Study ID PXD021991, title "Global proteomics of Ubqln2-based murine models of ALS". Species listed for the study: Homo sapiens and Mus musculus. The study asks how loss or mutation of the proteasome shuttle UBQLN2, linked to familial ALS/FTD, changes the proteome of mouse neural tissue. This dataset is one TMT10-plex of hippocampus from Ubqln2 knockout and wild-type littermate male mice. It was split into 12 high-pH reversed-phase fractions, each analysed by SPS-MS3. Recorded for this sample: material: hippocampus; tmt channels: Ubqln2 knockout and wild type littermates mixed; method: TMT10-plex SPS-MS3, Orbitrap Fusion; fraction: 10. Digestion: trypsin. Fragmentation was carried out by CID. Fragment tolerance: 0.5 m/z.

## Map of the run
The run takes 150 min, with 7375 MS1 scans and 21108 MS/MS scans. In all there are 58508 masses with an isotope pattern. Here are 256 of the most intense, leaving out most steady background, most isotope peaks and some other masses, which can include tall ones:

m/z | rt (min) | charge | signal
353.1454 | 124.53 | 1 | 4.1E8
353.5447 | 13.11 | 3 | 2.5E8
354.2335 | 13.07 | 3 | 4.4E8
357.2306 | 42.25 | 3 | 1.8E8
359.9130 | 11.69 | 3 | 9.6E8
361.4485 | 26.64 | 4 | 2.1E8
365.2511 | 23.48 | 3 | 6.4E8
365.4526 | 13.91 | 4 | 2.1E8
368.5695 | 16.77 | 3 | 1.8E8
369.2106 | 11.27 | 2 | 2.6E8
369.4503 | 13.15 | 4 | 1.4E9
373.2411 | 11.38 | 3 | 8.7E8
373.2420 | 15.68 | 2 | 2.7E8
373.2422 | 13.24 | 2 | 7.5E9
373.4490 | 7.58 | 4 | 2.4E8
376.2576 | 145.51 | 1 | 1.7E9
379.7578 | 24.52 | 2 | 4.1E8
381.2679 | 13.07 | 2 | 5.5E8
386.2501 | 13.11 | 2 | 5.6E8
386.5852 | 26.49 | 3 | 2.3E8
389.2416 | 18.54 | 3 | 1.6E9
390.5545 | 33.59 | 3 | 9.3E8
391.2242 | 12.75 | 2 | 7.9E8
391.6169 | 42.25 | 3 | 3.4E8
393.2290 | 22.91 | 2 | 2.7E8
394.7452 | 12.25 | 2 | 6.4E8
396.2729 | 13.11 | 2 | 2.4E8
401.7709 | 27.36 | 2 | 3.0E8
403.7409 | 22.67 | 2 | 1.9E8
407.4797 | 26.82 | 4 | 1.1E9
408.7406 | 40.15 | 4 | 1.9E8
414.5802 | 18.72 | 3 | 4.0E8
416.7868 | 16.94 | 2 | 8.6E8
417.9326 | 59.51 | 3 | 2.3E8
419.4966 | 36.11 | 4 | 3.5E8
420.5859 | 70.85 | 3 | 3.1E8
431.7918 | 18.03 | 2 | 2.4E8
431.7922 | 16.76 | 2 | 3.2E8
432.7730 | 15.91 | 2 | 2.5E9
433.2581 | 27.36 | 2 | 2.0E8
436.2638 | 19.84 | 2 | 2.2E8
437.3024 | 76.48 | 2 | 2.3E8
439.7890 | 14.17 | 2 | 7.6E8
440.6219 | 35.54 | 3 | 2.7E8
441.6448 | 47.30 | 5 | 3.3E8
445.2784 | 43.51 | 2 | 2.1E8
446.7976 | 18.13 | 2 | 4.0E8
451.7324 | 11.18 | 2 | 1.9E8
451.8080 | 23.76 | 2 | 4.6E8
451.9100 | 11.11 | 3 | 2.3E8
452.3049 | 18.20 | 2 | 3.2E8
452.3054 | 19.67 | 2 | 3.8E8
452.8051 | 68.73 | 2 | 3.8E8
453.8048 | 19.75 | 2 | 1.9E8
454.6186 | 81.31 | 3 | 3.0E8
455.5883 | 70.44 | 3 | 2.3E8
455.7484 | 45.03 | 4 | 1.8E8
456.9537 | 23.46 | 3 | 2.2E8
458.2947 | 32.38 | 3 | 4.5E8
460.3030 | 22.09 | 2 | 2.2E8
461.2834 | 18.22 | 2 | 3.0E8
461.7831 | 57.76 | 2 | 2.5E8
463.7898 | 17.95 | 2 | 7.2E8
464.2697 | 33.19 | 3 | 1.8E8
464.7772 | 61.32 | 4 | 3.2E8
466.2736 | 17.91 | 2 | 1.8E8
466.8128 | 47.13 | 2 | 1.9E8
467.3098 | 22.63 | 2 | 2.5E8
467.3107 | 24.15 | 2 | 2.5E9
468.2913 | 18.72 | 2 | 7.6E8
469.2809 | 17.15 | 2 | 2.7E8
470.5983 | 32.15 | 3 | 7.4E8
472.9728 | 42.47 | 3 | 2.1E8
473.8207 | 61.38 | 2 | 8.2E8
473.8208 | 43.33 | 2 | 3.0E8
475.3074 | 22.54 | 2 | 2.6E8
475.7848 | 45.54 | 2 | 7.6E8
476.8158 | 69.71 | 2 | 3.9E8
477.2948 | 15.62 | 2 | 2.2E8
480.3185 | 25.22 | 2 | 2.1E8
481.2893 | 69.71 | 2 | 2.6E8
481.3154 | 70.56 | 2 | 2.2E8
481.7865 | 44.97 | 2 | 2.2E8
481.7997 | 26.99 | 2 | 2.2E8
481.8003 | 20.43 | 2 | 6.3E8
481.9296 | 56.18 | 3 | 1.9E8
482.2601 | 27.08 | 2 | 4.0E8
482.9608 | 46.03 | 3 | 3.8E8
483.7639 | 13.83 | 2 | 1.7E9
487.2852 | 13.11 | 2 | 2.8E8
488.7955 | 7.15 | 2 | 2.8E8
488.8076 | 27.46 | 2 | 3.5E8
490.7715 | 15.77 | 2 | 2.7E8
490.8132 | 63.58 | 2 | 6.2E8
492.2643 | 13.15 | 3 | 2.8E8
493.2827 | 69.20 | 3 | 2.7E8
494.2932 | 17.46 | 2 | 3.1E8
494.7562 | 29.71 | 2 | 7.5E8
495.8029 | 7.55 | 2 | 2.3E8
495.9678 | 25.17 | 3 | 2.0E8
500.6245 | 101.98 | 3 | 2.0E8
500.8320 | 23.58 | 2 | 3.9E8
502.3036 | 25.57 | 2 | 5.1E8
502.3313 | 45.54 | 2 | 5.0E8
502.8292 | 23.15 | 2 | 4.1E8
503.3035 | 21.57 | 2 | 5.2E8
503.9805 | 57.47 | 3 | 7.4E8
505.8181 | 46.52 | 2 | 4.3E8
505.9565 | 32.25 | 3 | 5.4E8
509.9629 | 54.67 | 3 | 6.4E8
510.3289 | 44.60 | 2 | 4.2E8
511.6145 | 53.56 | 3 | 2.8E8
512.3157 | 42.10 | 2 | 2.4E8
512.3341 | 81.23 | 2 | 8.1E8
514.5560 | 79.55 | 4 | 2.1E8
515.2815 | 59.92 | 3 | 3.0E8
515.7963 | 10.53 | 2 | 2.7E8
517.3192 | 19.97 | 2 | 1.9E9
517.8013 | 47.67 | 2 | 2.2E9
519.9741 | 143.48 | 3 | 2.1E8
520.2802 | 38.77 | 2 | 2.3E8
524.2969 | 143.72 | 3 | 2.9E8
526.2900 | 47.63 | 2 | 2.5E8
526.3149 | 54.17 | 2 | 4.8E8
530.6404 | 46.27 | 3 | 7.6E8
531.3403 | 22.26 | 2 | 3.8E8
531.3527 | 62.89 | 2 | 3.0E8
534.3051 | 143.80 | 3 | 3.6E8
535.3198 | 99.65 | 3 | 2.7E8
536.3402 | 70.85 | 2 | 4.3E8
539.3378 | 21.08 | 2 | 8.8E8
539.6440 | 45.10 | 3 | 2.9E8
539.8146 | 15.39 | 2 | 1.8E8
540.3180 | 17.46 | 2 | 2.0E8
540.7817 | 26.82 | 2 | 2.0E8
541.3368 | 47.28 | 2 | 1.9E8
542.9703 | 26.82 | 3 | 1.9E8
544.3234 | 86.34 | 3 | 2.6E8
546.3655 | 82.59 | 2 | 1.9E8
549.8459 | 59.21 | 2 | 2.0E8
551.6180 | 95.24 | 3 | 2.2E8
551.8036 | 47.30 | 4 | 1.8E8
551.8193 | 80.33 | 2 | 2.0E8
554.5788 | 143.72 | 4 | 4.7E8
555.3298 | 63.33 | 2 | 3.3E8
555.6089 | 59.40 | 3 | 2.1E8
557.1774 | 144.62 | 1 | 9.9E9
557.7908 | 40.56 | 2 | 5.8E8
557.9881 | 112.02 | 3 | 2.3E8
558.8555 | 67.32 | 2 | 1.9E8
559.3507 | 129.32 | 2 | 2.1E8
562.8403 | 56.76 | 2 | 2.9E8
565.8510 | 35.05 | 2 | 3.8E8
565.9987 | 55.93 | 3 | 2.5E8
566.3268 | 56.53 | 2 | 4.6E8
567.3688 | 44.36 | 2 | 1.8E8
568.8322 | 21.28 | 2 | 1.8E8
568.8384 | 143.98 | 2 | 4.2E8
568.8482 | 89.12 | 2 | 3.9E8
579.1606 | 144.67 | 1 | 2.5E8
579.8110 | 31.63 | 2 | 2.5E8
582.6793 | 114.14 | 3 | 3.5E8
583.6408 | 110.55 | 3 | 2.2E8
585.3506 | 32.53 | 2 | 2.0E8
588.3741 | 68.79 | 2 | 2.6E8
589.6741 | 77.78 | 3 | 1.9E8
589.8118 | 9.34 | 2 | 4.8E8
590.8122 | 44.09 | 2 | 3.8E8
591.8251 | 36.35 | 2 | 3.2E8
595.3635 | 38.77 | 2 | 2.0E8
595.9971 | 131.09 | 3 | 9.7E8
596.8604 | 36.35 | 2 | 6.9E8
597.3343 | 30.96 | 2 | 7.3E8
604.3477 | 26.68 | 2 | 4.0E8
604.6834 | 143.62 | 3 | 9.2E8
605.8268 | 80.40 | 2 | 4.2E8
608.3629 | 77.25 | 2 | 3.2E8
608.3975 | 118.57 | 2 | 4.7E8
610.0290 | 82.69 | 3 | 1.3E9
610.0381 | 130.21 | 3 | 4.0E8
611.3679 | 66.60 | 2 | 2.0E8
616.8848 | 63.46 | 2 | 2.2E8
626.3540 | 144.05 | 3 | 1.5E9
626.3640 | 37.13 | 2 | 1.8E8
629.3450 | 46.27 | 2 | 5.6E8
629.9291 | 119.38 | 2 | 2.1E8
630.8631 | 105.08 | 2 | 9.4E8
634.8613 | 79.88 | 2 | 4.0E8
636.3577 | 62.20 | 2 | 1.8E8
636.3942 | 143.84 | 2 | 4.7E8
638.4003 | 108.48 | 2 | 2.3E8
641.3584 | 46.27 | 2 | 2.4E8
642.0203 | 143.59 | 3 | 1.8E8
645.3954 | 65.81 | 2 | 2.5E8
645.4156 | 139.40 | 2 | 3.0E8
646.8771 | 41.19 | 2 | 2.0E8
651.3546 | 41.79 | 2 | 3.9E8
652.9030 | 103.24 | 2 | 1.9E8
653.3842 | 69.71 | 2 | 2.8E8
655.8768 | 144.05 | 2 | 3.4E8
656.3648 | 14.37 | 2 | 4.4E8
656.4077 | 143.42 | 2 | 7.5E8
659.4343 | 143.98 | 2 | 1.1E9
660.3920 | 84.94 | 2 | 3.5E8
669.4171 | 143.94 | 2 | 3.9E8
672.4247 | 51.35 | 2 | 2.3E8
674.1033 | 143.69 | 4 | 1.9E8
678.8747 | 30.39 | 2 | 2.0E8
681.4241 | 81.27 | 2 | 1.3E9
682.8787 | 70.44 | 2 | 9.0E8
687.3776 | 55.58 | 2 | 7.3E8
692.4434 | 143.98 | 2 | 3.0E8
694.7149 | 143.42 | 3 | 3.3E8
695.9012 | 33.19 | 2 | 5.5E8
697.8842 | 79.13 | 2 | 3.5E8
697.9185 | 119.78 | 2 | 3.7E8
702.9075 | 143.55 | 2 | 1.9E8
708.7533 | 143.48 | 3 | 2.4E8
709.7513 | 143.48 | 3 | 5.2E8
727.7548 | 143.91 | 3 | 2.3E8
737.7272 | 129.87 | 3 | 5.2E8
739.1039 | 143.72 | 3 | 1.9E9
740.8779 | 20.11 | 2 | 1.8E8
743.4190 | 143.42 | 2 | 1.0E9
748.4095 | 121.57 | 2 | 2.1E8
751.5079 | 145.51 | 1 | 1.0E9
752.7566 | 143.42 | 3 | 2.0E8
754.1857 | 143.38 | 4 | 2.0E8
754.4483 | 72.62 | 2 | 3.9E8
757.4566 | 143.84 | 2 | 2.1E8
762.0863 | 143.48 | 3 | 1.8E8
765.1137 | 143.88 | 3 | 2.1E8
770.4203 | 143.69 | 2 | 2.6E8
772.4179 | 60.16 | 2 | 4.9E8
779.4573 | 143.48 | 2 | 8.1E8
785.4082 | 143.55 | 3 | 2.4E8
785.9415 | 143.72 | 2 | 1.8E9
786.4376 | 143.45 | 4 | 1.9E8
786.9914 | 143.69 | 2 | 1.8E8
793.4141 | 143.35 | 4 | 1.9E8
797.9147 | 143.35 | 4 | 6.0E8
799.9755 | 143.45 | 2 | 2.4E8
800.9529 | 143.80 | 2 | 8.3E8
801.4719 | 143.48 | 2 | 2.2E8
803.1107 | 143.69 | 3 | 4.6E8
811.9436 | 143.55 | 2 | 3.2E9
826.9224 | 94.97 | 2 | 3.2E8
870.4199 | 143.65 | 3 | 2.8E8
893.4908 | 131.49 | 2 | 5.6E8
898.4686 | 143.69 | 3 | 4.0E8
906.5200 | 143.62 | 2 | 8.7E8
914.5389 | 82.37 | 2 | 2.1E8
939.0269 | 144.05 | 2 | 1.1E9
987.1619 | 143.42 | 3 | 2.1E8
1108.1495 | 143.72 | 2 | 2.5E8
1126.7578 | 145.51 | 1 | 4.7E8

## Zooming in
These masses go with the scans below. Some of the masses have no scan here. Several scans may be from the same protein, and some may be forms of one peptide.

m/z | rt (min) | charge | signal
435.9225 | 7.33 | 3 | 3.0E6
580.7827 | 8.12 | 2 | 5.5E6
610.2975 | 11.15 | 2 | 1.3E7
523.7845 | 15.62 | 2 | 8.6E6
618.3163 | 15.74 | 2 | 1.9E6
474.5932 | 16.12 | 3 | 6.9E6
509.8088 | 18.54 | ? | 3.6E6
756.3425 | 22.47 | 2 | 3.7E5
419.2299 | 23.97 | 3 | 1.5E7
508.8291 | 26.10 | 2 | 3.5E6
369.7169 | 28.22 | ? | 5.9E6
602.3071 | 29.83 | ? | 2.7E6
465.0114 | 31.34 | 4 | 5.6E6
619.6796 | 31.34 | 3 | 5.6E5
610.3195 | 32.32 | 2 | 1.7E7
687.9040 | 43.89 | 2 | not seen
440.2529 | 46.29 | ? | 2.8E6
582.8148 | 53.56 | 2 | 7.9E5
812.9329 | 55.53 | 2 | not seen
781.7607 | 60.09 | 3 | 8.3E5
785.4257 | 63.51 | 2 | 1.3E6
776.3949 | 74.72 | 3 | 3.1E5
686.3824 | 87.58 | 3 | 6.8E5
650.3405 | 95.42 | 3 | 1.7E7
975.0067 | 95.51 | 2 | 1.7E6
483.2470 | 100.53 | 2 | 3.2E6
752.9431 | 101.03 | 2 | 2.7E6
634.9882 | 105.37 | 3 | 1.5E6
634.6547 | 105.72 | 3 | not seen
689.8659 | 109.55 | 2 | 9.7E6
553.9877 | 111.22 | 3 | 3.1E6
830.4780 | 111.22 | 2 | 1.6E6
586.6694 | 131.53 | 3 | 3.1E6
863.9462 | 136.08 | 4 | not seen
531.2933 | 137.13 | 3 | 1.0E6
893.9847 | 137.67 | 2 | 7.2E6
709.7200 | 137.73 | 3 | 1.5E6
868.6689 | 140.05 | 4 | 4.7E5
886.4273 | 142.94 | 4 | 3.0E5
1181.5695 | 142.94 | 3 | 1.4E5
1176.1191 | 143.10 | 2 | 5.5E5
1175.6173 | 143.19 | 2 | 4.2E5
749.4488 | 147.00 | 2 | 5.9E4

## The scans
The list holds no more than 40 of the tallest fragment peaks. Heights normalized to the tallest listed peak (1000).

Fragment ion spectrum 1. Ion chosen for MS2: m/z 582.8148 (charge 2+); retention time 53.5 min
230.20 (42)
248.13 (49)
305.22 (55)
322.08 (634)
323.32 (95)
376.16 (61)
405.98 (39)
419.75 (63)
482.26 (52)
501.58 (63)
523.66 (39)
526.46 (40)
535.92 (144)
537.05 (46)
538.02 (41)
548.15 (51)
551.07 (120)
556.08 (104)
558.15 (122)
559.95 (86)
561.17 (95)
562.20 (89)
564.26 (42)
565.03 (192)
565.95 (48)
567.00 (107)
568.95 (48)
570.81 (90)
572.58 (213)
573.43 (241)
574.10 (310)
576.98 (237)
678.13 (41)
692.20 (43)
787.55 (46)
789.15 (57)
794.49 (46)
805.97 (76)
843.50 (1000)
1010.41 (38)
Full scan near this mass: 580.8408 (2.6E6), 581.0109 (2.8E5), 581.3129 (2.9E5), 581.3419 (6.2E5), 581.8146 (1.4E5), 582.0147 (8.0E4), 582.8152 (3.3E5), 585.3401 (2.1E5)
Best candidate: (tmt)-EQALGDFR
Assignment confidence: 90%
Identified fragments: y2 322.08; y6 678.13; b3 558.15; b6 843.50; y7-NH3 789.15; prec-H2O^2+ 574.10

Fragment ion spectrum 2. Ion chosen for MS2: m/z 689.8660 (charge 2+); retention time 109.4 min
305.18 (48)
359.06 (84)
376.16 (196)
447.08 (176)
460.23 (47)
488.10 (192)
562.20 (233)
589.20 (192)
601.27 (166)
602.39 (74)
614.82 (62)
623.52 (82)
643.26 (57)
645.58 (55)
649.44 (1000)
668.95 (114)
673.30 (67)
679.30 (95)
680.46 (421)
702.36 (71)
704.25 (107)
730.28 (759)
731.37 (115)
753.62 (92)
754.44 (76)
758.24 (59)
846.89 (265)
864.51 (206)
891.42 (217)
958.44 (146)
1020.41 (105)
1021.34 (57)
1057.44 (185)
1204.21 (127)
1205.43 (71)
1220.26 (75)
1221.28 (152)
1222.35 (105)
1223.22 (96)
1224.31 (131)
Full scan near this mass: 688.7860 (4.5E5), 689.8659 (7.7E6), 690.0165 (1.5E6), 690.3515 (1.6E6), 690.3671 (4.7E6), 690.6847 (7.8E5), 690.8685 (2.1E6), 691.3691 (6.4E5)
Best candidate: (tmt)-EELEPMVFR
Assignment confidence: 99%
Identified fragments: y5 649.44; y7 891.42; y8 1020.41; b1 359.06; b2 488.10; b3 601.27; b4 730.28; b6 958.44; b7 1057.44; y2-NH3 305.18; a2 460.23; a4 702.36; prec-H2O^2+ 680.46; b3 M+1 602.39; b4 M+1 731.37; y8 M+1 1021.34

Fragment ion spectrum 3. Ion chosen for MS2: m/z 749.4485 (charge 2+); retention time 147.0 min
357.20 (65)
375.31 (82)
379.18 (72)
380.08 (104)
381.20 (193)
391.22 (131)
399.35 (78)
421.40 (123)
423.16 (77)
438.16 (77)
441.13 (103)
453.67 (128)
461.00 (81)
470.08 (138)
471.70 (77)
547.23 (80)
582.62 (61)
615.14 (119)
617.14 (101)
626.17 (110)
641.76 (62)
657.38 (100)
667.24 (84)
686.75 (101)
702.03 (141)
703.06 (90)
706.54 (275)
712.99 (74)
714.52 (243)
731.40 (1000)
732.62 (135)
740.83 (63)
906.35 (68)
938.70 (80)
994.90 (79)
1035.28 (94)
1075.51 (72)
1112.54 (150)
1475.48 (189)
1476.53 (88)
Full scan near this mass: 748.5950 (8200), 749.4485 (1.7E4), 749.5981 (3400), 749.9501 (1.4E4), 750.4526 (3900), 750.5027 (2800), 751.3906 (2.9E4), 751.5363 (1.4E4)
Best candidate: no reliable match

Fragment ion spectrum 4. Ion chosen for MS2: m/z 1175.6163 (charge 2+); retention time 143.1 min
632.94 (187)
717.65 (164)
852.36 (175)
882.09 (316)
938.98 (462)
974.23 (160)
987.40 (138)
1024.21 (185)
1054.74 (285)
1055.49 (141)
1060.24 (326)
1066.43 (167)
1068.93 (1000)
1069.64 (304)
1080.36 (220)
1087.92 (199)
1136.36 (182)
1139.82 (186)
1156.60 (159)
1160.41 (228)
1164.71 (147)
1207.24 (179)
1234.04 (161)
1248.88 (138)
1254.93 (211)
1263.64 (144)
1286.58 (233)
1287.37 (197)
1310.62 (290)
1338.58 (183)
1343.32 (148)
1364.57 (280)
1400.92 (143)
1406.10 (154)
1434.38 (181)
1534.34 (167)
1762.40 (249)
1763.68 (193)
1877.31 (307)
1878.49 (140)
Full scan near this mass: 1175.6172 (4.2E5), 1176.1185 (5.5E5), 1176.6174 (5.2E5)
Best candidate: (tmt)-AVEHADGGVAAGVAVLDNPYPV
Assignment confidence: 90%
Identified fragments: y9 987.40; b6 852.36; b10 1136.36; b11 1207.24; b14 1434.38; b14^2+ 717.65; b18^2+ 938.98; b20^2+ 1068.93

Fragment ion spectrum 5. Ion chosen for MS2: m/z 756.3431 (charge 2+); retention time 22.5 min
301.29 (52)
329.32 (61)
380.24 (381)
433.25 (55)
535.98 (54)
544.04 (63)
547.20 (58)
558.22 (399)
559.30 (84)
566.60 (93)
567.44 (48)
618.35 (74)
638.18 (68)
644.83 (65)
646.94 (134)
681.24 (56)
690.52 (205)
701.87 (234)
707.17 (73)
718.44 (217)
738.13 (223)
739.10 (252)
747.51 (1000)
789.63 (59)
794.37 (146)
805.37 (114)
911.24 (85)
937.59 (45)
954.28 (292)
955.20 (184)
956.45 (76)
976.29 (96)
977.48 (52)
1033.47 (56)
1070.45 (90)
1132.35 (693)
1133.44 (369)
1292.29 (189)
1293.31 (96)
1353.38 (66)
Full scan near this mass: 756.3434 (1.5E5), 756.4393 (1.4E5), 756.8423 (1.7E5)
Best candidate: (tmt)-AGTVC(cam)SGNGVC(cam)SN
Assignment confidence: 99%
Identified fragments: y3 380.24; y5 535.98; y7 707.17; y8 794.37; y9 954.28; b1 301.29; b4 558.22; b5 718.44; b6 805.37; b8 976.29; b9 1033.47; b10 1132.35; b11 1292.29; prec-H2O^2+ 747.51; b4 M+1 559.30; y9 M+1 955.20; b8 M+1 977.48; b10 M+1 1133.44; b11 M+1 1293.31

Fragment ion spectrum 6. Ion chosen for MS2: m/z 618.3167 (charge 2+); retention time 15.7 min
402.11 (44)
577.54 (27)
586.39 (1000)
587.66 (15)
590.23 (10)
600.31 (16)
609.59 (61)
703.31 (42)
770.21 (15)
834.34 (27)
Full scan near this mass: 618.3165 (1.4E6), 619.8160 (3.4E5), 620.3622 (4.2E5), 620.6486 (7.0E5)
Best candidate: (tmt)-GDSTLPM(ox)NR
Assignment confidence: 90%
Identified fragments: y7 834.34; b2 402.11; b4 590.23; b5 703.31

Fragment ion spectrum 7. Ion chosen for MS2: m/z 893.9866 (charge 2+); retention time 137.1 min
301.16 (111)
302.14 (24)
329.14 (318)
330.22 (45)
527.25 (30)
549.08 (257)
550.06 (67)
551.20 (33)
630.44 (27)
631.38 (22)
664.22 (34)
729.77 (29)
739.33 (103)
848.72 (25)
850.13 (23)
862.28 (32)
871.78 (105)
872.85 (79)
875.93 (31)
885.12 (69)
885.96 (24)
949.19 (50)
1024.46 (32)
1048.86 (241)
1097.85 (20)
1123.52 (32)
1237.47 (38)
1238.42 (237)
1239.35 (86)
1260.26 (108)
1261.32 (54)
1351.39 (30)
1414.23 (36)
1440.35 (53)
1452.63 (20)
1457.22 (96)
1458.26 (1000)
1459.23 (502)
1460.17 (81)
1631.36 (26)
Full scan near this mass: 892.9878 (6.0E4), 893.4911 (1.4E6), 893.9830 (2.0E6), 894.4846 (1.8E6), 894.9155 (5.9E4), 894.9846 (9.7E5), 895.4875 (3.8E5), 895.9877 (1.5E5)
Best candidate: (tmt)-VPTPDVSVVDLTC(cam)R
Assignment confidence: 99%
Identified fragments: y4 549.08; y5 664.22; y7 862.28; y8 949.19; y11 1260.26; y13 1458.26; y13^2+ 729.77; b1 329.14; b3 527.25; b5 739.33; b8 1024.46; b9 1123.52; b10 1238.42; b11 1351.39; b12 1452.63; a1 301.16; y4 M+1 550.06; b10 M+1 1239.35; y11 M+1 1261.32; y13 M+1 1459.23

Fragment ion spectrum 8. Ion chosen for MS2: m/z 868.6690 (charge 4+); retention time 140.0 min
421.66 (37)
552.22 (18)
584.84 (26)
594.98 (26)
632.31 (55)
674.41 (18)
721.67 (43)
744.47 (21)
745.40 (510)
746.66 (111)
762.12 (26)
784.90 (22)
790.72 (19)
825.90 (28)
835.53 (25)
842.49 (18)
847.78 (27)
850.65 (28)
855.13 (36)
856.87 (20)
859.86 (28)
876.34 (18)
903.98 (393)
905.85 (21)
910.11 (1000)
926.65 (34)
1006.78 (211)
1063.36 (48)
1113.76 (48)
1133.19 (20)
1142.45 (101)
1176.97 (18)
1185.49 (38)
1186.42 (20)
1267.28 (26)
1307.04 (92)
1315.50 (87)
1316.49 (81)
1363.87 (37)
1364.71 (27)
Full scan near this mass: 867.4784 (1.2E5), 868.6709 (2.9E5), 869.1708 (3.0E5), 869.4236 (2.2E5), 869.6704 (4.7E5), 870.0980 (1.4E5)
Best candidate: (tmt)-SSVELPPYSGTLC(cam)SIQAEDELPDGQEHQR
Assignment confidence: 90%
Identified fragments: y16^2+ 926.65; y17^2+ 1006.78; y18^2+ 1063.36; y19^2+ 1113.76; y20^2+ 1142.45; y21^2+ 1185.49; y22^2+ 1267.28; y23^2+ 1315.50; y24^3+ 910.11; b4 632.31; b5 745.40; b6 842.49; y24-H2O^3+ 903.98; y23-NH3^2+ or y23-H2O^2+ 1307.04

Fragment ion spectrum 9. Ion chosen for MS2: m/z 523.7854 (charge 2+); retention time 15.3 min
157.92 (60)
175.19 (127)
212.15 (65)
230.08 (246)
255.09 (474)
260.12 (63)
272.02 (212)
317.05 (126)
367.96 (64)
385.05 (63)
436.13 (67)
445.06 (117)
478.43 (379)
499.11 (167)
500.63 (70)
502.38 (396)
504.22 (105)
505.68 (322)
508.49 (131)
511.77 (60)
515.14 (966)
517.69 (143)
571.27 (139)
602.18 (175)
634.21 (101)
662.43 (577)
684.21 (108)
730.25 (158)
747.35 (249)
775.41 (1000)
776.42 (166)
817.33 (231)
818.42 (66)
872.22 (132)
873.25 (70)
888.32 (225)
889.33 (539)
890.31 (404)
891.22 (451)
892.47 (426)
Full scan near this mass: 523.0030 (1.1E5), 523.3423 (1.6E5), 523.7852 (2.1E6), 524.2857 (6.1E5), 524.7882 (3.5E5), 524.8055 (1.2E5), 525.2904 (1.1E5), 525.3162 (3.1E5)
Best candidate: (tmt)-SQGC(cam)LPR
Assignment confidence: 99%
Identified fragments: y1 175.19; y2 272.02; y3 385.05; y5 602.18; y6 730.25; b1 317.05; b2 445.06; b3 502.38; b4 662.43; b5 775.41; b6 872.22; y1-NH3 157.92; a5 747.35; prec-H2O^2+ 515.14; b5 M+1 776.42; b6 M+1 873.25

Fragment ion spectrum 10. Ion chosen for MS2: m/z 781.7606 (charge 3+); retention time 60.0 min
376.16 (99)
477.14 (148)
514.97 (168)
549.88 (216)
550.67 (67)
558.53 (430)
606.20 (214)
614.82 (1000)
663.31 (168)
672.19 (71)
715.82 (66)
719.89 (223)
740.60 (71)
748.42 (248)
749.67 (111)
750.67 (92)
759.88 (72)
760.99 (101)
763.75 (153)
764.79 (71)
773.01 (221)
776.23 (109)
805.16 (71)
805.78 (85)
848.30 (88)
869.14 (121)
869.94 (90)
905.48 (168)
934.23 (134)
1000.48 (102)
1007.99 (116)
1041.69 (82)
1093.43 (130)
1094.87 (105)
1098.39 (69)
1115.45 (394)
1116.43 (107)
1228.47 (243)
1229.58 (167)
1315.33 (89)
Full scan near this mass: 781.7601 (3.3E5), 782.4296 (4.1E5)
Best candidate: (tmt)-RSELNQAAEPLGNQETK(tmt)
Assignment confidence: 99%
Identified fragments: y1 376.16; y2 477.14; y3 606.20; y5 848.30; y6 905.48; y8 1115.45; y8^2+ 558.53; b7^2+ 514.97; b9 1228.47; b9^2+ 614.82; b10^2+ 663.31; b11^2+ 719.89; b12^2+ 748.42; b13^2+ 805.16; b14^2+ 869.14; b15^2+ 934.23; y8-NH3 1098.39; y7-H2O or a7 1000.48; y8 M+1 1116.43; b9 M+1 1229.58

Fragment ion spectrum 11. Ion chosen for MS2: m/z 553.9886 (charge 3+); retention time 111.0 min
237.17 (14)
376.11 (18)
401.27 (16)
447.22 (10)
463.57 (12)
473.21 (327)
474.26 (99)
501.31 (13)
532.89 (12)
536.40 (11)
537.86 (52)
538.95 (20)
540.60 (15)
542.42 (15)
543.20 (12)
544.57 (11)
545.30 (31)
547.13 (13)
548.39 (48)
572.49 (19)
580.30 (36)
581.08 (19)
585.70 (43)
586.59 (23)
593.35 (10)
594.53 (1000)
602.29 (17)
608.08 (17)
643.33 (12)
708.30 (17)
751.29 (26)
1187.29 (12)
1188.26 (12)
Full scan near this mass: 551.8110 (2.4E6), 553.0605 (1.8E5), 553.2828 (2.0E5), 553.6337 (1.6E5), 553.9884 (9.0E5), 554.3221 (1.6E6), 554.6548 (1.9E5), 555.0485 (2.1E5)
Best candidate: (tmt)-QDVSPFGNIPK(tmt)
Assignment confidence: 98%
Identified fragments: y8^2+ 545.30; b8^2+ 537.86; y2 or b2 473.21; y9^2+ or b9^2+ 594.53

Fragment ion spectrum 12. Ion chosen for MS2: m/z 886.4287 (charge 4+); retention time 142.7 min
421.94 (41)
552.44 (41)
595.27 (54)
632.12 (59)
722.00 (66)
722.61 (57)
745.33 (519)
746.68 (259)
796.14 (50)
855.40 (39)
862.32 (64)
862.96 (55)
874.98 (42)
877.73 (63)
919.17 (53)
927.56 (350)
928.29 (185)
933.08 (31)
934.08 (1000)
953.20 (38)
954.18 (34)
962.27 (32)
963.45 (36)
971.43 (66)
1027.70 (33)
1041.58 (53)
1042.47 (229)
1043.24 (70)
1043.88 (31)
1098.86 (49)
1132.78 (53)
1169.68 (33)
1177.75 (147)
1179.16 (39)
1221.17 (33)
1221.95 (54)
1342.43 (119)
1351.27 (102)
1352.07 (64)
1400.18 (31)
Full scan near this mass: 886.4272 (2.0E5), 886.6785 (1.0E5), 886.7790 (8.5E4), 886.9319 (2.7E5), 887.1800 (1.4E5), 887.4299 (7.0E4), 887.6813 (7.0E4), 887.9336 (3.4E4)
Best candidate: (tmt)-SSVELPPYSGTLC(cam)SIQAEDELPDAGQEHQR
Assignment confidence: 90%
Identified fragments: y17^2+ 962.27; y21^2+ 1177.75; y22^2+ 1221.17; y24^2+ 1351.27; b5 745.33; y25-H2O^3+ 927.56; y24-H2O^2+ or y24-NH3^2+ 1342.43

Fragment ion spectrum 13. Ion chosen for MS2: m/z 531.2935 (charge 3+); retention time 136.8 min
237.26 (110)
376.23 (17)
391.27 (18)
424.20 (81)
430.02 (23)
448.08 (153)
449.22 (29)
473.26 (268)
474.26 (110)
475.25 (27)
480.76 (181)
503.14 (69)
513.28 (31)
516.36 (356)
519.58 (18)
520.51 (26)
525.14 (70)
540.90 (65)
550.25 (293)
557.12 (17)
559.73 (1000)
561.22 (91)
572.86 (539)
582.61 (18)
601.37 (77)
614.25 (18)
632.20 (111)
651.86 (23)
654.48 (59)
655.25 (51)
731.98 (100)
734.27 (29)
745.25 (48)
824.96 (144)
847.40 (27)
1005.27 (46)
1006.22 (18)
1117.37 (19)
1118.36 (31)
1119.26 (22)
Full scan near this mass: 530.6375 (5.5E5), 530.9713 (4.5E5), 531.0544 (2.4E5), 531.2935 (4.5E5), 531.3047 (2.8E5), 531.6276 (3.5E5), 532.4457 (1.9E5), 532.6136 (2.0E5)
Best candidate: (tmt)-EFNNLLALGTDR
Assignment confidence: 90%
Identified fragments: y4 448.08; y5 561.22; y6 632.20; y7 745.25; b4 734.27; b5 847.40; b5^2+ 424.20; b6^2+ 480.76; b7^2+ 516.36; b8^2+ 572.86; b9^2+ 601.37; b10^2+ 651.86; y4 M+1 449.22

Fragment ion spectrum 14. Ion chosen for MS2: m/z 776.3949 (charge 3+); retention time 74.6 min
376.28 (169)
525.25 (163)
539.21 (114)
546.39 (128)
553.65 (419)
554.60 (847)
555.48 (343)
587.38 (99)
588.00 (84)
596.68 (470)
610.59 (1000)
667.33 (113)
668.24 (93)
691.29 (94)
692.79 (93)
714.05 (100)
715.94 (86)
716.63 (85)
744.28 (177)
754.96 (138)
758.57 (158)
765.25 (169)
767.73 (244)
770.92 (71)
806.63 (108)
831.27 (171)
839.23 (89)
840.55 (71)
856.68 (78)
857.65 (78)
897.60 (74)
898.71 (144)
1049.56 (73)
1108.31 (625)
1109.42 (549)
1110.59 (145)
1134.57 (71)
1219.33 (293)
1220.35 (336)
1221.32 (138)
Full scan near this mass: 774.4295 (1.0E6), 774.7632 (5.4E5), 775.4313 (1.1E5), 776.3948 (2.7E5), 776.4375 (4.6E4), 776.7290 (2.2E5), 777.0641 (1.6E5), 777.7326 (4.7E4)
Best candidate: (tmt)-NPLHNEDGLPNN(deam)DQYK(tmt)
Assignment confidence: 70%
Could also be: (tmt)-NPLHNEDGLPNNDQ(deam)YK(tmt) (15%); (tmt)-NPLHNEDGLPN(deam)NDQYK(tmt) (10%)
Localization is not certain.
Identified fragments for the leading candidate: y1 376.28; y2 539.21; y3 667.33; y5 897.60; y7 1108.31; b4 691.29; b7 1049.56; b7^2+ 525.25; b8^2+ 553.65; b9 1219.33; b9^2+ 610.59; b11^2+ 715.94; b13^2+ 831.27; y4-NH3 765.25; y7 M+1 1109.42

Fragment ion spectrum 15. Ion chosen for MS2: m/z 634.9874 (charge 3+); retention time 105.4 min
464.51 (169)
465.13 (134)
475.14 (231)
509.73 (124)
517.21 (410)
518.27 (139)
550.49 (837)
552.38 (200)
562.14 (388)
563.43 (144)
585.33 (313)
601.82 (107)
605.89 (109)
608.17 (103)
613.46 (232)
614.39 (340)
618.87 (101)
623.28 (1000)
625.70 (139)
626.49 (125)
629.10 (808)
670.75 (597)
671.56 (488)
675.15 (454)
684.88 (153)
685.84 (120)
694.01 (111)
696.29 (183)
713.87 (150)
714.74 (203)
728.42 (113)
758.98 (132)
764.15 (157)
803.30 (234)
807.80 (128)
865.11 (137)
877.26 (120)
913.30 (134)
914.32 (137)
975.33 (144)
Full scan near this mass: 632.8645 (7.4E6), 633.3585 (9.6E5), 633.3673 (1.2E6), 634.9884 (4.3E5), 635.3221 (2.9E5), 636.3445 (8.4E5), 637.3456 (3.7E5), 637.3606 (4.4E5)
Best candidate: (tmt)-MGVPNANWQLSDANR selected as M+1
Assignment confidence: 85%
Could also be: (tmt)-MGVPNAN(deam)WQLSDANR (10%)
The 1 Da shift has two readings: isotope or deamidation.
Identified fragments for the leading candidate: y4 475.14; y5 562.14; y6 675.15; y7 803.30; y9^2+ 552.38; b3 517.21; b5 728.42; b7 913.30; b8^2+ 550.49; b9^2+ 614.39; b10^2+ 670.75; b11^2+ 714.74; b13^2+ 807.80; b3 M+1 518.27

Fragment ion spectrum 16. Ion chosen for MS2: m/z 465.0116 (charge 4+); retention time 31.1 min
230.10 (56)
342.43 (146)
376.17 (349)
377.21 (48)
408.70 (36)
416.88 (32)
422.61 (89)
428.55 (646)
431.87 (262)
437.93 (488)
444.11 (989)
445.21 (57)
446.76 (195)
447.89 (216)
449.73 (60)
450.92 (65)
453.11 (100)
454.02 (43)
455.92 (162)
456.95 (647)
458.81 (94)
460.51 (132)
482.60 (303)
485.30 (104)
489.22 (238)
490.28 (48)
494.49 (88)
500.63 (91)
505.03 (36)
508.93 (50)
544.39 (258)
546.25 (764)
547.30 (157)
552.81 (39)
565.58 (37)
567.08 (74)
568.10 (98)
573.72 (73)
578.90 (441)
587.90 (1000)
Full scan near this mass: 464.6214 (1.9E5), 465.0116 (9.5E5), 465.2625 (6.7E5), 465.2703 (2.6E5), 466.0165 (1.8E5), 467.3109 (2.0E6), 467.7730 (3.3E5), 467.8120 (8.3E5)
Best candidate: (tmt)-DREGEVTASHGLK(tmt)
Assignment confidence: 99%
Identified fragments: y1 376.17; y2 489.22; y3 546.25; y11^3+ 453.11; b5^2+ 408.70; b7^2+ 508.93; b8^2+ 544.39; b9^2+ 587.90; b10^3+ 437.93; b11^3+ 456.95; prec-H2O^4+ 460.51; y1 M+1 377.21; y2 M+1 490.28; y3 M+1 547.30

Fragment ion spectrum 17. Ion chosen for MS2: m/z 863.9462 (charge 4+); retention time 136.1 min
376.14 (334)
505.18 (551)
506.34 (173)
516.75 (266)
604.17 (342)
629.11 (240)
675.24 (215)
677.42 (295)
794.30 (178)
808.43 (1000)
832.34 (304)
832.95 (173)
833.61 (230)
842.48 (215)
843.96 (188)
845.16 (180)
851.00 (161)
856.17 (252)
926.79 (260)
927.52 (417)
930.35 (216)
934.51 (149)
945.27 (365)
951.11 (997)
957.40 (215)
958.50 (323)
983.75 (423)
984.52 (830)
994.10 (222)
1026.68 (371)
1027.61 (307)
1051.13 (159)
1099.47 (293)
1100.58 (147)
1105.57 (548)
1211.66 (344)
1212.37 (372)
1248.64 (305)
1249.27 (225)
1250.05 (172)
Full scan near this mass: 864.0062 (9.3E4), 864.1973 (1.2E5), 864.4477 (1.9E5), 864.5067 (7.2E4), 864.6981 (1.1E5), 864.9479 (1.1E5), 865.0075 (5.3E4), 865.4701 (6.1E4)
Best candidate: (tmt)-LASGAQSIPADIPAHAEGPSSEEEGFAVEK(tmt)
Assignment confidence: 90%
Identified fragments: y1 376.14; y2 505.18; y3 604.17; y4 675.24; y22^2+ 1248.64; y22^3+ 832.95; b5 629.11; b8 957.40; b17^2+ 930.35; b18^2+ 958.50; y10^2+ or b12^2+ 677.42; y2 M+1 506.34

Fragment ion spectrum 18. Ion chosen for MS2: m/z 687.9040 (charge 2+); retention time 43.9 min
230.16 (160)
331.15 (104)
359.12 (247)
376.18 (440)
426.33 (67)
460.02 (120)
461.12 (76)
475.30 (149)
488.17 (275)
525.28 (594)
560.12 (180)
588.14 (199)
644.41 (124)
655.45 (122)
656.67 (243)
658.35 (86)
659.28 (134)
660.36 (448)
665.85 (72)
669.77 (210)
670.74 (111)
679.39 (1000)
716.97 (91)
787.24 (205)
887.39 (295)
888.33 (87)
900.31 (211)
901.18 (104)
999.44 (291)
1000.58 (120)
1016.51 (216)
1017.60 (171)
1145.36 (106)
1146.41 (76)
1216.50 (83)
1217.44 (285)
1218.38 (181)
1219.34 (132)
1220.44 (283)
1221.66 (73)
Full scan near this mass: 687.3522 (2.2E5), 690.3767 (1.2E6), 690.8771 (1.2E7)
Best candidate: (tmt)-EEGNQLVK(tmt)
Assignment confidence: 99%
Identified fragments: y1 376.18; y2 475.30; y6 887.39; y7 1016.51; b1 359.12; b2 488.17; b4 659.28; b5 787.24; b6 900.31; b7 999.44; a1 331.15; a2 460.02; y6 M+1 888.33; b6 M+1 901.18; b7 M+1 1000.58; y7 M+1 1017.60

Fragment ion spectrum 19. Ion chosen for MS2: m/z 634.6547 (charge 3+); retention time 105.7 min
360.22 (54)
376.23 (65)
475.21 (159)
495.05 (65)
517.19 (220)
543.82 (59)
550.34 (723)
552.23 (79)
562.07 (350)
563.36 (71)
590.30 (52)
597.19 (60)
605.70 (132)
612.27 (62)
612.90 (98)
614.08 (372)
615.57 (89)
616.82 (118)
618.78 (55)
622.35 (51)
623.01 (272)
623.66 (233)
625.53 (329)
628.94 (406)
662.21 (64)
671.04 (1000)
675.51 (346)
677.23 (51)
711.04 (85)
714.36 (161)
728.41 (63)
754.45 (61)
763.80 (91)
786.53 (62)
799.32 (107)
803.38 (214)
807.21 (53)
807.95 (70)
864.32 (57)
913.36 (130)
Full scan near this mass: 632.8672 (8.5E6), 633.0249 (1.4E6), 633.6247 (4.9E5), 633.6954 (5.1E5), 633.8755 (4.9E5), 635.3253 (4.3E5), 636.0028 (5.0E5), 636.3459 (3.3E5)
Best candidate: (tmt)-MGVPNANWQLSDANR
Assignment confidence: 99%
Identified fragments: y3 360.22; y4 475.21; y5 562.07; y6 675.51; y7 803.38; y8^2+ 495.05; y9^2+ 552.23; b3 517.19; b5 728.41; b6 799.32; b7 913.36; b8^2+ 550.34; b10^2+ 671.04; b11^2+ 714.36; b13^2+ 807.21; b14^2+ 864.32; b9^2+ or b4 614.08; prec-H2O^3+ 628.94

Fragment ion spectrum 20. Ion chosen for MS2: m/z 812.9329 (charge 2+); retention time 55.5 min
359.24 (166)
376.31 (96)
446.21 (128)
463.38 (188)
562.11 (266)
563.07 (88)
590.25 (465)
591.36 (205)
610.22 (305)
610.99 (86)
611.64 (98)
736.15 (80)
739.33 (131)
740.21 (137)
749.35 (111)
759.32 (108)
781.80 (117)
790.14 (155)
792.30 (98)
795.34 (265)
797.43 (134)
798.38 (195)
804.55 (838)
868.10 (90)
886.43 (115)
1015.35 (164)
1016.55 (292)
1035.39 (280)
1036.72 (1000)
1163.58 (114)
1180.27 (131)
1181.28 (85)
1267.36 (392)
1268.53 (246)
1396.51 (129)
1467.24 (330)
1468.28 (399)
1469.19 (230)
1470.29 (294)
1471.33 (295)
Best candidate: (tmt)-ESGSPAQEFSK(tmt)
Assignment confidence: 99%
Identified fragments: y1 376.31; y2 463.38; y3 610.22; y4 739.33; y7 1035.39; b2 446.21; b4 590.25; b7 886.43; b8 1015.35; b6-H2O 740.21; b1 or y1-NH3 359.24; a4 or y8^2+ 562.11; b4 M+1 591.36

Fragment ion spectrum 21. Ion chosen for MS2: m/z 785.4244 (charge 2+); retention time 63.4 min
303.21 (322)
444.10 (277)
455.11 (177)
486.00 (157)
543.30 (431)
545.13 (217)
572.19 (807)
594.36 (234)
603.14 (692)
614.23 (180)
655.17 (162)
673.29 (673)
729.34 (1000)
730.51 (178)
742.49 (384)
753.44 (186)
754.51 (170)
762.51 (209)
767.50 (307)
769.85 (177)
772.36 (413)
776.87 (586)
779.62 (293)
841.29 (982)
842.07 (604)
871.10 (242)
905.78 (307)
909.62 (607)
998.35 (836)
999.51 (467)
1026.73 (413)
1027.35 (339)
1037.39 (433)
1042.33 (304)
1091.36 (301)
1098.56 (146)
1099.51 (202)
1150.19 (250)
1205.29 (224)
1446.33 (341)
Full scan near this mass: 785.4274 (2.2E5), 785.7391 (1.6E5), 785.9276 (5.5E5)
Best candidate: (tmt)-TLQPGDGEASIPR
Assignment confidence: 90%
Identified fragments: y5 543.30; y7 729.34; y10 998.35; b2 444.10; b3 572.19; b6 841.29; b8 1027.35; b9 1098.56; y4-NH3 455.11; y6-NH3 655.17; a1 303.21; y7 M+1 730.51; y10 M+1 999.51

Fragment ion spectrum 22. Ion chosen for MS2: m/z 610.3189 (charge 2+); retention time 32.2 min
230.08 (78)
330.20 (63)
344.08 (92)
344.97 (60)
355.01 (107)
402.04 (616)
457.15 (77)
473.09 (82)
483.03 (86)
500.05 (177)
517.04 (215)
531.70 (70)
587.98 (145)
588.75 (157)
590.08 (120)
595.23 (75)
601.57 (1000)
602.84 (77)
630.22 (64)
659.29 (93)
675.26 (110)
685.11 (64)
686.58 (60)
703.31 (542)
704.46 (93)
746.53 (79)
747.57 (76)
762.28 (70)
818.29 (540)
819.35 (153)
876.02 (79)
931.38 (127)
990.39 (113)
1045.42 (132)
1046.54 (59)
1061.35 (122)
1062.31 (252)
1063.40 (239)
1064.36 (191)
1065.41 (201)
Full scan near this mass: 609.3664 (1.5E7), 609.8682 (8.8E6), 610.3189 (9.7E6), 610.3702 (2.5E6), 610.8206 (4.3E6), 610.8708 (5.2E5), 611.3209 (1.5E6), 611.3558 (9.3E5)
Relative to scan 6, the neutral mass is about 16.00 Da lighter. Shared peaks include scan 6's b4 and b5. Moved by the same mass: that scan's y7 to 818.29.
Best candidate: (tmt)-GDSTLPMNR
Assignment confidence: 98%
Identified fragments: y4 517.04; y5 630.22; y7 818.29; b4 590.08; b5 703.31; b7 931.38; b8 1045.42; y4-NH3 500.05; b5-H2O 685.11; a5 675.26; b2 or y3-H2O 402.04; prec-H2O^2+ 601.57; b5 M+1 704.46; y7 M+1 819.35; b8 M+1 1046.54

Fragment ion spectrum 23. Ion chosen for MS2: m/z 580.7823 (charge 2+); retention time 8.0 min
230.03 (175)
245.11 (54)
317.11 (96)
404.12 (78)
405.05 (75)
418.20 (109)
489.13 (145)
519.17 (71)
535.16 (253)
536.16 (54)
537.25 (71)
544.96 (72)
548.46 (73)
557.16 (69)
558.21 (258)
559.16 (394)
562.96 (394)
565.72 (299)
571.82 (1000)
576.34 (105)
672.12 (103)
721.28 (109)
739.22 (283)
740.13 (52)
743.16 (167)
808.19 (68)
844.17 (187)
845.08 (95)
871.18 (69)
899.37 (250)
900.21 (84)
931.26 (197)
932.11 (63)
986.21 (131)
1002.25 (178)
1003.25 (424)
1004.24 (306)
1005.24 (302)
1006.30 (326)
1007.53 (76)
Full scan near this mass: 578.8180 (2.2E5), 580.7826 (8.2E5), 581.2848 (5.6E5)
Best candidate: (tmt)-STASYC(cam)SR
Assignment confidence: 99%
Identified fragments: y5 672.12; y6 743.16; y7 844.17; b1 317.11; b2 418.20; b3 489.13; b4 576.34; b5 739.22; b6 899.37; b7 986.21; y2-NH3 245.11; y3-H2O 404.12; b4-H2O 558.21; b5-H2O 721.28; a6 871.18; prec-H2O^2+ 571.82; b5 M+1 740.13; y7 M+1 845.08; b6 M+1 900.21

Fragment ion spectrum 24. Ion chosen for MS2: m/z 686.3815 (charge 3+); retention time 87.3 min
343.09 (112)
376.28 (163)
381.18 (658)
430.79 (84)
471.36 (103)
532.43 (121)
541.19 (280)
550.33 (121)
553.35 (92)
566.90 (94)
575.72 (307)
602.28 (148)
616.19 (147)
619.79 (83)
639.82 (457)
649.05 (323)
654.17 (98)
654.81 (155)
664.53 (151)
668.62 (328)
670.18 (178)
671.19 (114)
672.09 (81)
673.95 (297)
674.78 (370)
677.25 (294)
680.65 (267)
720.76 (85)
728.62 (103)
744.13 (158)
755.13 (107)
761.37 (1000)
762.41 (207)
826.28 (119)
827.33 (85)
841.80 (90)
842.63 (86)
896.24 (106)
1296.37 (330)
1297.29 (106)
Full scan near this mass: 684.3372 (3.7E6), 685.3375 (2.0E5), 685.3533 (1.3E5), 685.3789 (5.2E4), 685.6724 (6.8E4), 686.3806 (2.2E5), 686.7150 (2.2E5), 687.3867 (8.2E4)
Best candidate: (tmt)-LPLSGEGPTSQPNSSK(tmt)
Assignment confidence: 50%
Could also be: (tmt)-LPISGEGPTSQPNSSK(tmt) (50%)
The I/L forms fit the peaks equally well.
Identified fragments for the leading candidate: y1 376.28; y3 550.33; y4 664.53; y5 761.37; y5^2+ 381.18; y10^2+ 616.19; b1 343.09; b3 553.35; b6 826.28; b9^2+ 541.19; b11^2+ 649.05; b15^2+ 841.80; b10-H2O^2+ 575.72; b11-H2O^2+ 639.82; y5 M+1 762.41

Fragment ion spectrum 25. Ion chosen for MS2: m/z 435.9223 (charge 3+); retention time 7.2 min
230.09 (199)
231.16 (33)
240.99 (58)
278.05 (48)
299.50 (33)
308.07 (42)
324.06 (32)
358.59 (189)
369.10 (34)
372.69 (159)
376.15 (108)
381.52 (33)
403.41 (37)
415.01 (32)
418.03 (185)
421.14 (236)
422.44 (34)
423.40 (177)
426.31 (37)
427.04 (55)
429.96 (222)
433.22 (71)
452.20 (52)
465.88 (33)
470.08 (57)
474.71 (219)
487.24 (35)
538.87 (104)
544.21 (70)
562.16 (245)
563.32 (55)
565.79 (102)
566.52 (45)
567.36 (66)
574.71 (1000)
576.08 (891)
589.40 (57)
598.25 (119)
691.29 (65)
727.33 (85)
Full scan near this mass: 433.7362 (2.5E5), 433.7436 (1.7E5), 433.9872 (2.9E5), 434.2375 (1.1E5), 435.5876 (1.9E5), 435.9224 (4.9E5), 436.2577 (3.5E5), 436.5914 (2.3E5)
Best candidate: (tmt)-RTQEEGK(tmt)
Assignment confidence: 99%
Identified fragments: y1 376.15; y2 433.22; y3 562.16; y4 691.29; b2 487.24; b4^2+ 372.69; b6^2+ 465.88; y3-H2O 544.21; b3-NH3 598.25; prec-H2O^3+ 429.96; y3 M+1 563.32

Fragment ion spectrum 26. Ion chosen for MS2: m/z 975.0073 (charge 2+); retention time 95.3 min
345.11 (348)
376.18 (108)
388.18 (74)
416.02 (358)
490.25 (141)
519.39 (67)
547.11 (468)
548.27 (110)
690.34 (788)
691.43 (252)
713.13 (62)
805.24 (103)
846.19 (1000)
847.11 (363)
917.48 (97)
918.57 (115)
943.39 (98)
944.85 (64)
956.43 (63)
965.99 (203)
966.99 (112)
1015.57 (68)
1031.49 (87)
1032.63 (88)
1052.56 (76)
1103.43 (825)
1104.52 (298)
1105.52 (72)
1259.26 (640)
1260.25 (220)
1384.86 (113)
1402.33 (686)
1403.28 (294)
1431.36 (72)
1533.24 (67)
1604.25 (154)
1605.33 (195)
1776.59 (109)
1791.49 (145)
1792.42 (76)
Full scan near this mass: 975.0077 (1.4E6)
Best candidate: (tmt)-DAMPSDANLN(deam)SINK(tmt)
Assignment confidence: 98%
Identified fragments: y1 376.18; y2 490.25; y4 690.34; y5 805.24; y6 918.57; y7 1032.63; y8 1103.43; y11 1402.33; b1 345.11; b2 416.02; b3 547.11; b6 846.19; b7 917.48; b8 1031.49; b10 1259.26; y7-NH3 1015.57; b5-H2O 713.13; a2 388.18; a12 1431.36; prec-H2O^2+ 965.99; b3 M+1 548.27; y4 M+1 691.43; b6 M+1 847.11; y8 M+1 1104.52; b10 M+1 1260.25; y11 M+1 1403.28

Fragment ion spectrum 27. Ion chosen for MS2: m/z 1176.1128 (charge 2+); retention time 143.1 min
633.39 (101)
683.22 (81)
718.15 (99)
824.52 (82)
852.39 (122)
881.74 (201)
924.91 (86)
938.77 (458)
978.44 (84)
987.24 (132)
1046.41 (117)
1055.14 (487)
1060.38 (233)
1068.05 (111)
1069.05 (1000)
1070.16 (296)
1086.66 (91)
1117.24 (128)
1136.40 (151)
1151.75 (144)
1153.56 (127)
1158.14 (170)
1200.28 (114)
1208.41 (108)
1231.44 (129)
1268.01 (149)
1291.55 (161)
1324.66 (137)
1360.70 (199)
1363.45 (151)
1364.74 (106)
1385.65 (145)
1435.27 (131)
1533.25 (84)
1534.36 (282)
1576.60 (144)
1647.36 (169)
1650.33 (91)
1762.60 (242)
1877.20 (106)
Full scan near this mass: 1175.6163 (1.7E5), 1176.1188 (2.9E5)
Best candidate: unknown

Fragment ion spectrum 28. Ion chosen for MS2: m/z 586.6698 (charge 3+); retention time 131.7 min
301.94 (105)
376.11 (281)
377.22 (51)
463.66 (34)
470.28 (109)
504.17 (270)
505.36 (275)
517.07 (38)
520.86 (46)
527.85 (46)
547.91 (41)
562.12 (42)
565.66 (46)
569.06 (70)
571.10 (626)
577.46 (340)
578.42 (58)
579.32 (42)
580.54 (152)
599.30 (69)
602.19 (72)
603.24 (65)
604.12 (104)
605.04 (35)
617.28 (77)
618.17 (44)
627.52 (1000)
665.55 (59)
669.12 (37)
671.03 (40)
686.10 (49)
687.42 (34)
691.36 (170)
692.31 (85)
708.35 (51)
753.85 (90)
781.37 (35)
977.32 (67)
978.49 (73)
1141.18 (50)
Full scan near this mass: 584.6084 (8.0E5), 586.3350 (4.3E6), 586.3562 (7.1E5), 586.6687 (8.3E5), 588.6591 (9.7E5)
Best candidate: (tmt)-EPFNLFYIEK(tmt)
Assignment confidence: 98%
Identified fragments: y1 376.11; y2 505.36; y4 781.37; b3^2+ 301.94; b6 977.32; b7^2+ 571.10; b8^2+ 627.52; y9-H2O^2+ 691.36; prec-H2O^3+ 580.54; y1 M+1 377.22

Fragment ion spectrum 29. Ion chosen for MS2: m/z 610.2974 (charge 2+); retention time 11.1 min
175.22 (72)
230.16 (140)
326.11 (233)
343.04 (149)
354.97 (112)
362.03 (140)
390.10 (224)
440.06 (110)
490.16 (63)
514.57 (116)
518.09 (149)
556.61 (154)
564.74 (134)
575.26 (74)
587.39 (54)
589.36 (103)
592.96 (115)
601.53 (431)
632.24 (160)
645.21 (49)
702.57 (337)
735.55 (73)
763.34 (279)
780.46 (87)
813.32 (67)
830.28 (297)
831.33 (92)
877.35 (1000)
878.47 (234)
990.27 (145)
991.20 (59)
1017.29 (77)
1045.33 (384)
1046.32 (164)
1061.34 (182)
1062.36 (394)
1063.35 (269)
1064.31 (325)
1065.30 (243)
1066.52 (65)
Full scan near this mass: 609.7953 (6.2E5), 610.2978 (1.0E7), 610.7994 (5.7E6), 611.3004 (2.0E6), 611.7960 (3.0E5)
Best candidate: (tmt)-C(cam)QGGMNPAR
Assignment confidence: 99%
Identified fragments: y1 175.22; y3 343.04; y6 645.21; y7 702.57; y8 830.28; b1 390.10; b2 518.09; b3 575.26; b4 632.24; b5 763.34; b6 877.35; b8 1045.33; y3-NH3 326.11; y4-NH3 440.06; y8-NH3 813.32; a1 362.03; a2 490.16; a8 1017.29; prec-H2O^2+ 601.53; y8 M+1 831.33; b6 M+1 878.47; b8 M+1 1046.32

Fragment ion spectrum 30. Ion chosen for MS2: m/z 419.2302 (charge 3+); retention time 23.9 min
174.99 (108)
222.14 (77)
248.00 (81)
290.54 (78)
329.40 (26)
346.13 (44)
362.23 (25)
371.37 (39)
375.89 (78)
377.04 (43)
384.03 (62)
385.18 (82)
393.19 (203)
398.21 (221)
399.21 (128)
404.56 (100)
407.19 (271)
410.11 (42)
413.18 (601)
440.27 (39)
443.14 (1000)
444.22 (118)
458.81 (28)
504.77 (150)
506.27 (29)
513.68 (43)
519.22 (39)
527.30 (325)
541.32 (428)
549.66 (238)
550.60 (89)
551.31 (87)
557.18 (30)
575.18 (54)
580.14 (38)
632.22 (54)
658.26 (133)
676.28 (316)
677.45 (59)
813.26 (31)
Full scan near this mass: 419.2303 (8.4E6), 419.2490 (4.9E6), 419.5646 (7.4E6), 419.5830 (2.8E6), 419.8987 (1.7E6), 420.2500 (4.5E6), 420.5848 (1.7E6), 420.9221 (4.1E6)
Best candidate: (tmt)-FPTTHPNGR
Assignment confidence: 99%
Identified fragments: y1 174.99; y3 346.13; y4 443.14; y5 580.14; y5^2+ 290.54; y8^2+ 440.27; b3 575.18; b4 676.28; b5 813.26; b5^2+ 407.19; b8^2+ 541.32; b3-H2O 557.18; b4-H2O 658.26; b5-H2O^2+ 398.21; prec-H2O^3+ 413.18; y4 M+1 444.22; b4 M+1 677.45

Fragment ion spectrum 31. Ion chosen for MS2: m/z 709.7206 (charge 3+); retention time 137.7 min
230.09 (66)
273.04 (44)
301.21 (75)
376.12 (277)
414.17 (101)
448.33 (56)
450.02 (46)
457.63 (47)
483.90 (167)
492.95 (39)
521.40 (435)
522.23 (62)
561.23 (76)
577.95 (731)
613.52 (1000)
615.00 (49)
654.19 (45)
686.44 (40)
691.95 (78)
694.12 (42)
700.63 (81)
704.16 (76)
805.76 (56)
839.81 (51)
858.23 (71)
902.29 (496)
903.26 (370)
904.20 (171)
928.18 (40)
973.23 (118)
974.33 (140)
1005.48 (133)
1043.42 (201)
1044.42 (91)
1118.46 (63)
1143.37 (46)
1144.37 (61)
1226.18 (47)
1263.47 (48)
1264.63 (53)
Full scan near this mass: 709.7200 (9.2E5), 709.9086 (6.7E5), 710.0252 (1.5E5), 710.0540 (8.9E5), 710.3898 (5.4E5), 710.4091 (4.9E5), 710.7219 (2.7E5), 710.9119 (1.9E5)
Best candidate: (tmt)-IQQAAATAGLAPIELC(cam)DR
Assignment confidence: 90%
Identified fragments: y3 450.02; y5 691.95; y7 902.29; y8 973.23; y10 1143.37; b9^2+ 521.40; b10^2+ 577.95; b11^2+ 613.52

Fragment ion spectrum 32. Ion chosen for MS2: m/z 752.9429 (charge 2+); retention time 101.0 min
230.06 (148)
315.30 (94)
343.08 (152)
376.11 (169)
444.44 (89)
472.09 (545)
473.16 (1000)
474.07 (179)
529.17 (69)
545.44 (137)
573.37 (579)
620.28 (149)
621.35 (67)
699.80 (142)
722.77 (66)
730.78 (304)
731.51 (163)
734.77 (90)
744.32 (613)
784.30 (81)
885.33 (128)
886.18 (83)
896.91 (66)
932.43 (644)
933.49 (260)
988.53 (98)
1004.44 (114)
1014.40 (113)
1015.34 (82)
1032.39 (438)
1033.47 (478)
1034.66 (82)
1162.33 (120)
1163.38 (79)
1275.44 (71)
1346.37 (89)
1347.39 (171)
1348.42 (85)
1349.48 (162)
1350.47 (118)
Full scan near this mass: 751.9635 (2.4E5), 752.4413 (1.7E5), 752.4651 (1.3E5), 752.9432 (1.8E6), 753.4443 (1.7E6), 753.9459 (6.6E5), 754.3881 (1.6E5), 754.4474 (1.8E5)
Best candidate: (tmt)-LETPNTFPK(tmt)
Assignment confidence: 99%
Identified fragments: y1 376.11; y2 473.16; y3 620.28; y6 932.43; y7 1033.47; b1 343.08; b2 472.09; b3 573.37; b5 784.30; b6 885.33; b7 1032.39; b7-H2O 1014.40; a7 1004.44; y2 M+1 474.07; y3 M+1 621.35; b6 M+1 886.18; y6 M+1 933.49; y7 M+1 1034.66

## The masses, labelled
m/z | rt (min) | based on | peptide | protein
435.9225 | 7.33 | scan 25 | (tmt)-RTQEEGK(tmt) | Prrc2b
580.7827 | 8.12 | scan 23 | (tmt)-STASYC(cam)SR | Grin2a
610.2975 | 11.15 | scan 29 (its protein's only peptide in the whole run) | (tmt)-C(cam)QGGMNPAR | Sort1 (rests on one peptide)
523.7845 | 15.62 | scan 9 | (tmt)-SQGC(cam)LPR | Rgs14
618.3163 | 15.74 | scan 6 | (tmt)-GDSTLPM(ox)NR | Grin2a
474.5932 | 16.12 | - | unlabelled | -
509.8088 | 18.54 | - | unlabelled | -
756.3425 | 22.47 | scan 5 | (tmt)-AGTVC(cam)SGNGVC(cam)SN | Adam22
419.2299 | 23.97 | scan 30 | (tmt)-FPTTHPNGR | Fry
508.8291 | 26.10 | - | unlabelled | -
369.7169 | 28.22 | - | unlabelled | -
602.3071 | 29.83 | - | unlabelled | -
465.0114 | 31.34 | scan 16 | (tmt)-DREGEVTASHGLK(tmt) | Fry
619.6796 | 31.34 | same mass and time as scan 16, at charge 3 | (tmt)-DREGEVTASHGLK(tmt) | Fry
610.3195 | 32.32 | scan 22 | (tmt)-GDSTLPMNR | Grin2a
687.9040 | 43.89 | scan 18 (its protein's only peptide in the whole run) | (tmt)-EEGNQLVK(tmt) | Spag1 (rests on one peptide)
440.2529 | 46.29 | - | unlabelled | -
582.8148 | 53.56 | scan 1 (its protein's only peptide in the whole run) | (tmt)-EQALGDFR | Ddx4 (rests on one peptide)
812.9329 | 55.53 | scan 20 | (tmt)-ESGSPAQEFSK(tmt) | Prrc2b
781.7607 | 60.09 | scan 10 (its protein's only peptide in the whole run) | (tmt)-RSELNQAAEPLGNQETK(tmt) | Utp14a (rests on one peptide)
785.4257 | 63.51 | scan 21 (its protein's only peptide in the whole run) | (tmt)-TLQPGDGEASIPR | Megf8 (rests on one peptide)
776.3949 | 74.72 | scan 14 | (tmt)-NPLHNEDGLPNN(deam)DQYK(tmt) (site uncertain) | Grin2a
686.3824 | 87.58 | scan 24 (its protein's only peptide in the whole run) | (tmt)-LPLSGEGPTSQPNSSK(tmt) (I or L uncertain) | Cacna1d (rests on one peptide)
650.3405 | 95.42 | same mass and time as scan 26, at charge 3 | (tmt)-DAMPSDANLN(deam)SINK(tmt) | Ppp3ca
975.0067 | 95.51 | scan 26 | (tmt)-DAMPSDANLN(deam)SINK(tmt) | Ppp3ca
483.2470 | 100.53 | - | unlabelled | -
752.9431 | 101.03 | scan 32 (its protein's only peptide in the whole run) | (tmt)-LETPNTFPK(tmt) | Nolc1 (rests on one peptide)
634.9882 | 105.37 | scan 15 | (tmt)-MGVPNANWQLSDANR selected as M+1 | Mtmr6
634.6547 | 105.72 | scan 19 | (tmt)-MGVPNANWQLSDANR | Mtmr6
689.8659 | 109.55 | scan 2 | (tmt)-EELEPMVFR | Prep
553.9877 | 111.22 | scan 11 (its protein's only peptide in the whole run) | (tmt)-QDVSPFGNIPK(tmt) | Gpc5 (rests on one peptide)
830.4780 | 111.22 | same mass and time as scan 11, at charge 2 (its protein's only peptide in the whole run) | (tmt)-QDVSPFGNIPK(tmt) | Gpc5 (rests on one peptide)
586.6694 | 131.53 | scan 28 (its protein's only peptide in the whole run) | (tmt)-EPFNLFYIEK(tmt) | DSC1 of Homo sapiens, a contaminant (rests on one peptide)
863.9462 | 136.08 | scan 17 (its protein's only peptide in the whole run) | (tmt)-LASGAQSIPADIPAHAEGPSSEEEGFAVEK(tmt) | Coprs (rests on one peptide)
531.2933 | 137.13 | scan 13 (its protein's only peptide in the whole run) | (tmt)-EFNNLLALGTDR | Ppfia4 (rests on one peptide)
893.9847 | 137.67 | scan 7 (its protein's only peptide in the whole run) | (tmt)-VPTPDVSVVDLTC(cam)R | GAPDHS (rests on one peptide)
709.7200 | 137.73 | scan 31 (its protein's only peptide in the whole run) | (tmt)-IQQAAATAGLAPIELC(cam)DR | Mars2 (rests on one peptide)
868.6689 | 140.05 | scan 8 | (tmt)-SSVELPPYSGTLC(cam)SIQAEDELPDGQEHQR | Usp10
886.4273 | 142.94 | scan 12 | (tmt)-SSVELPPYSGTLC(cam)SIQAEDELPDAGQEHQR | a variant or close relative of Usp10
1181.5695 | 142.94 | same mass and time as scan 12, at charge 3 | (tmt)-SSVELPPYSGTLC(cam)SIQAEDELPDAGQEHQR | a variant or close relative of Usp10
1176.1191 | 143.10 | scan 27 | unlabelled | -
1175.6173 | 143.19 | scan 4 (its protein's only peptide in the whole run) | (tmt)-AVEHADGGVAAGVAVLDNPYPV | Gss (rests on one peptide)
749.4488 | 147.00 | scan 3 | unlabelled | -

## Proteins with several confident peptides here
- Scans 6, 14, 22 and 23: 3 peptides of Glutamate receptor ionotropic, NMDA 2A (Grin2a, P35436). These scans cover residues 1161-1185 and 1407-1414 of its 1464 residues.
- Scans 8 and 12: 2 peptides of Ubiquitin carboxyl-terminal hydrolase 10 (Usp10, P52479) or of its close relatives.
- Scans 16 and 30: 2 peptides of Protein furry homolog (Fry, E9Q8I9). These scans cover residues 1345-1353 and 1390-1402 of its 3020 residues.
- Scans 20 and 25: 2 peptides of Proline-rich coiled-coil 2B (Prrc2b, F8WHT3). These scans cover residues 426-432 and 618-628 of its 2230 residues.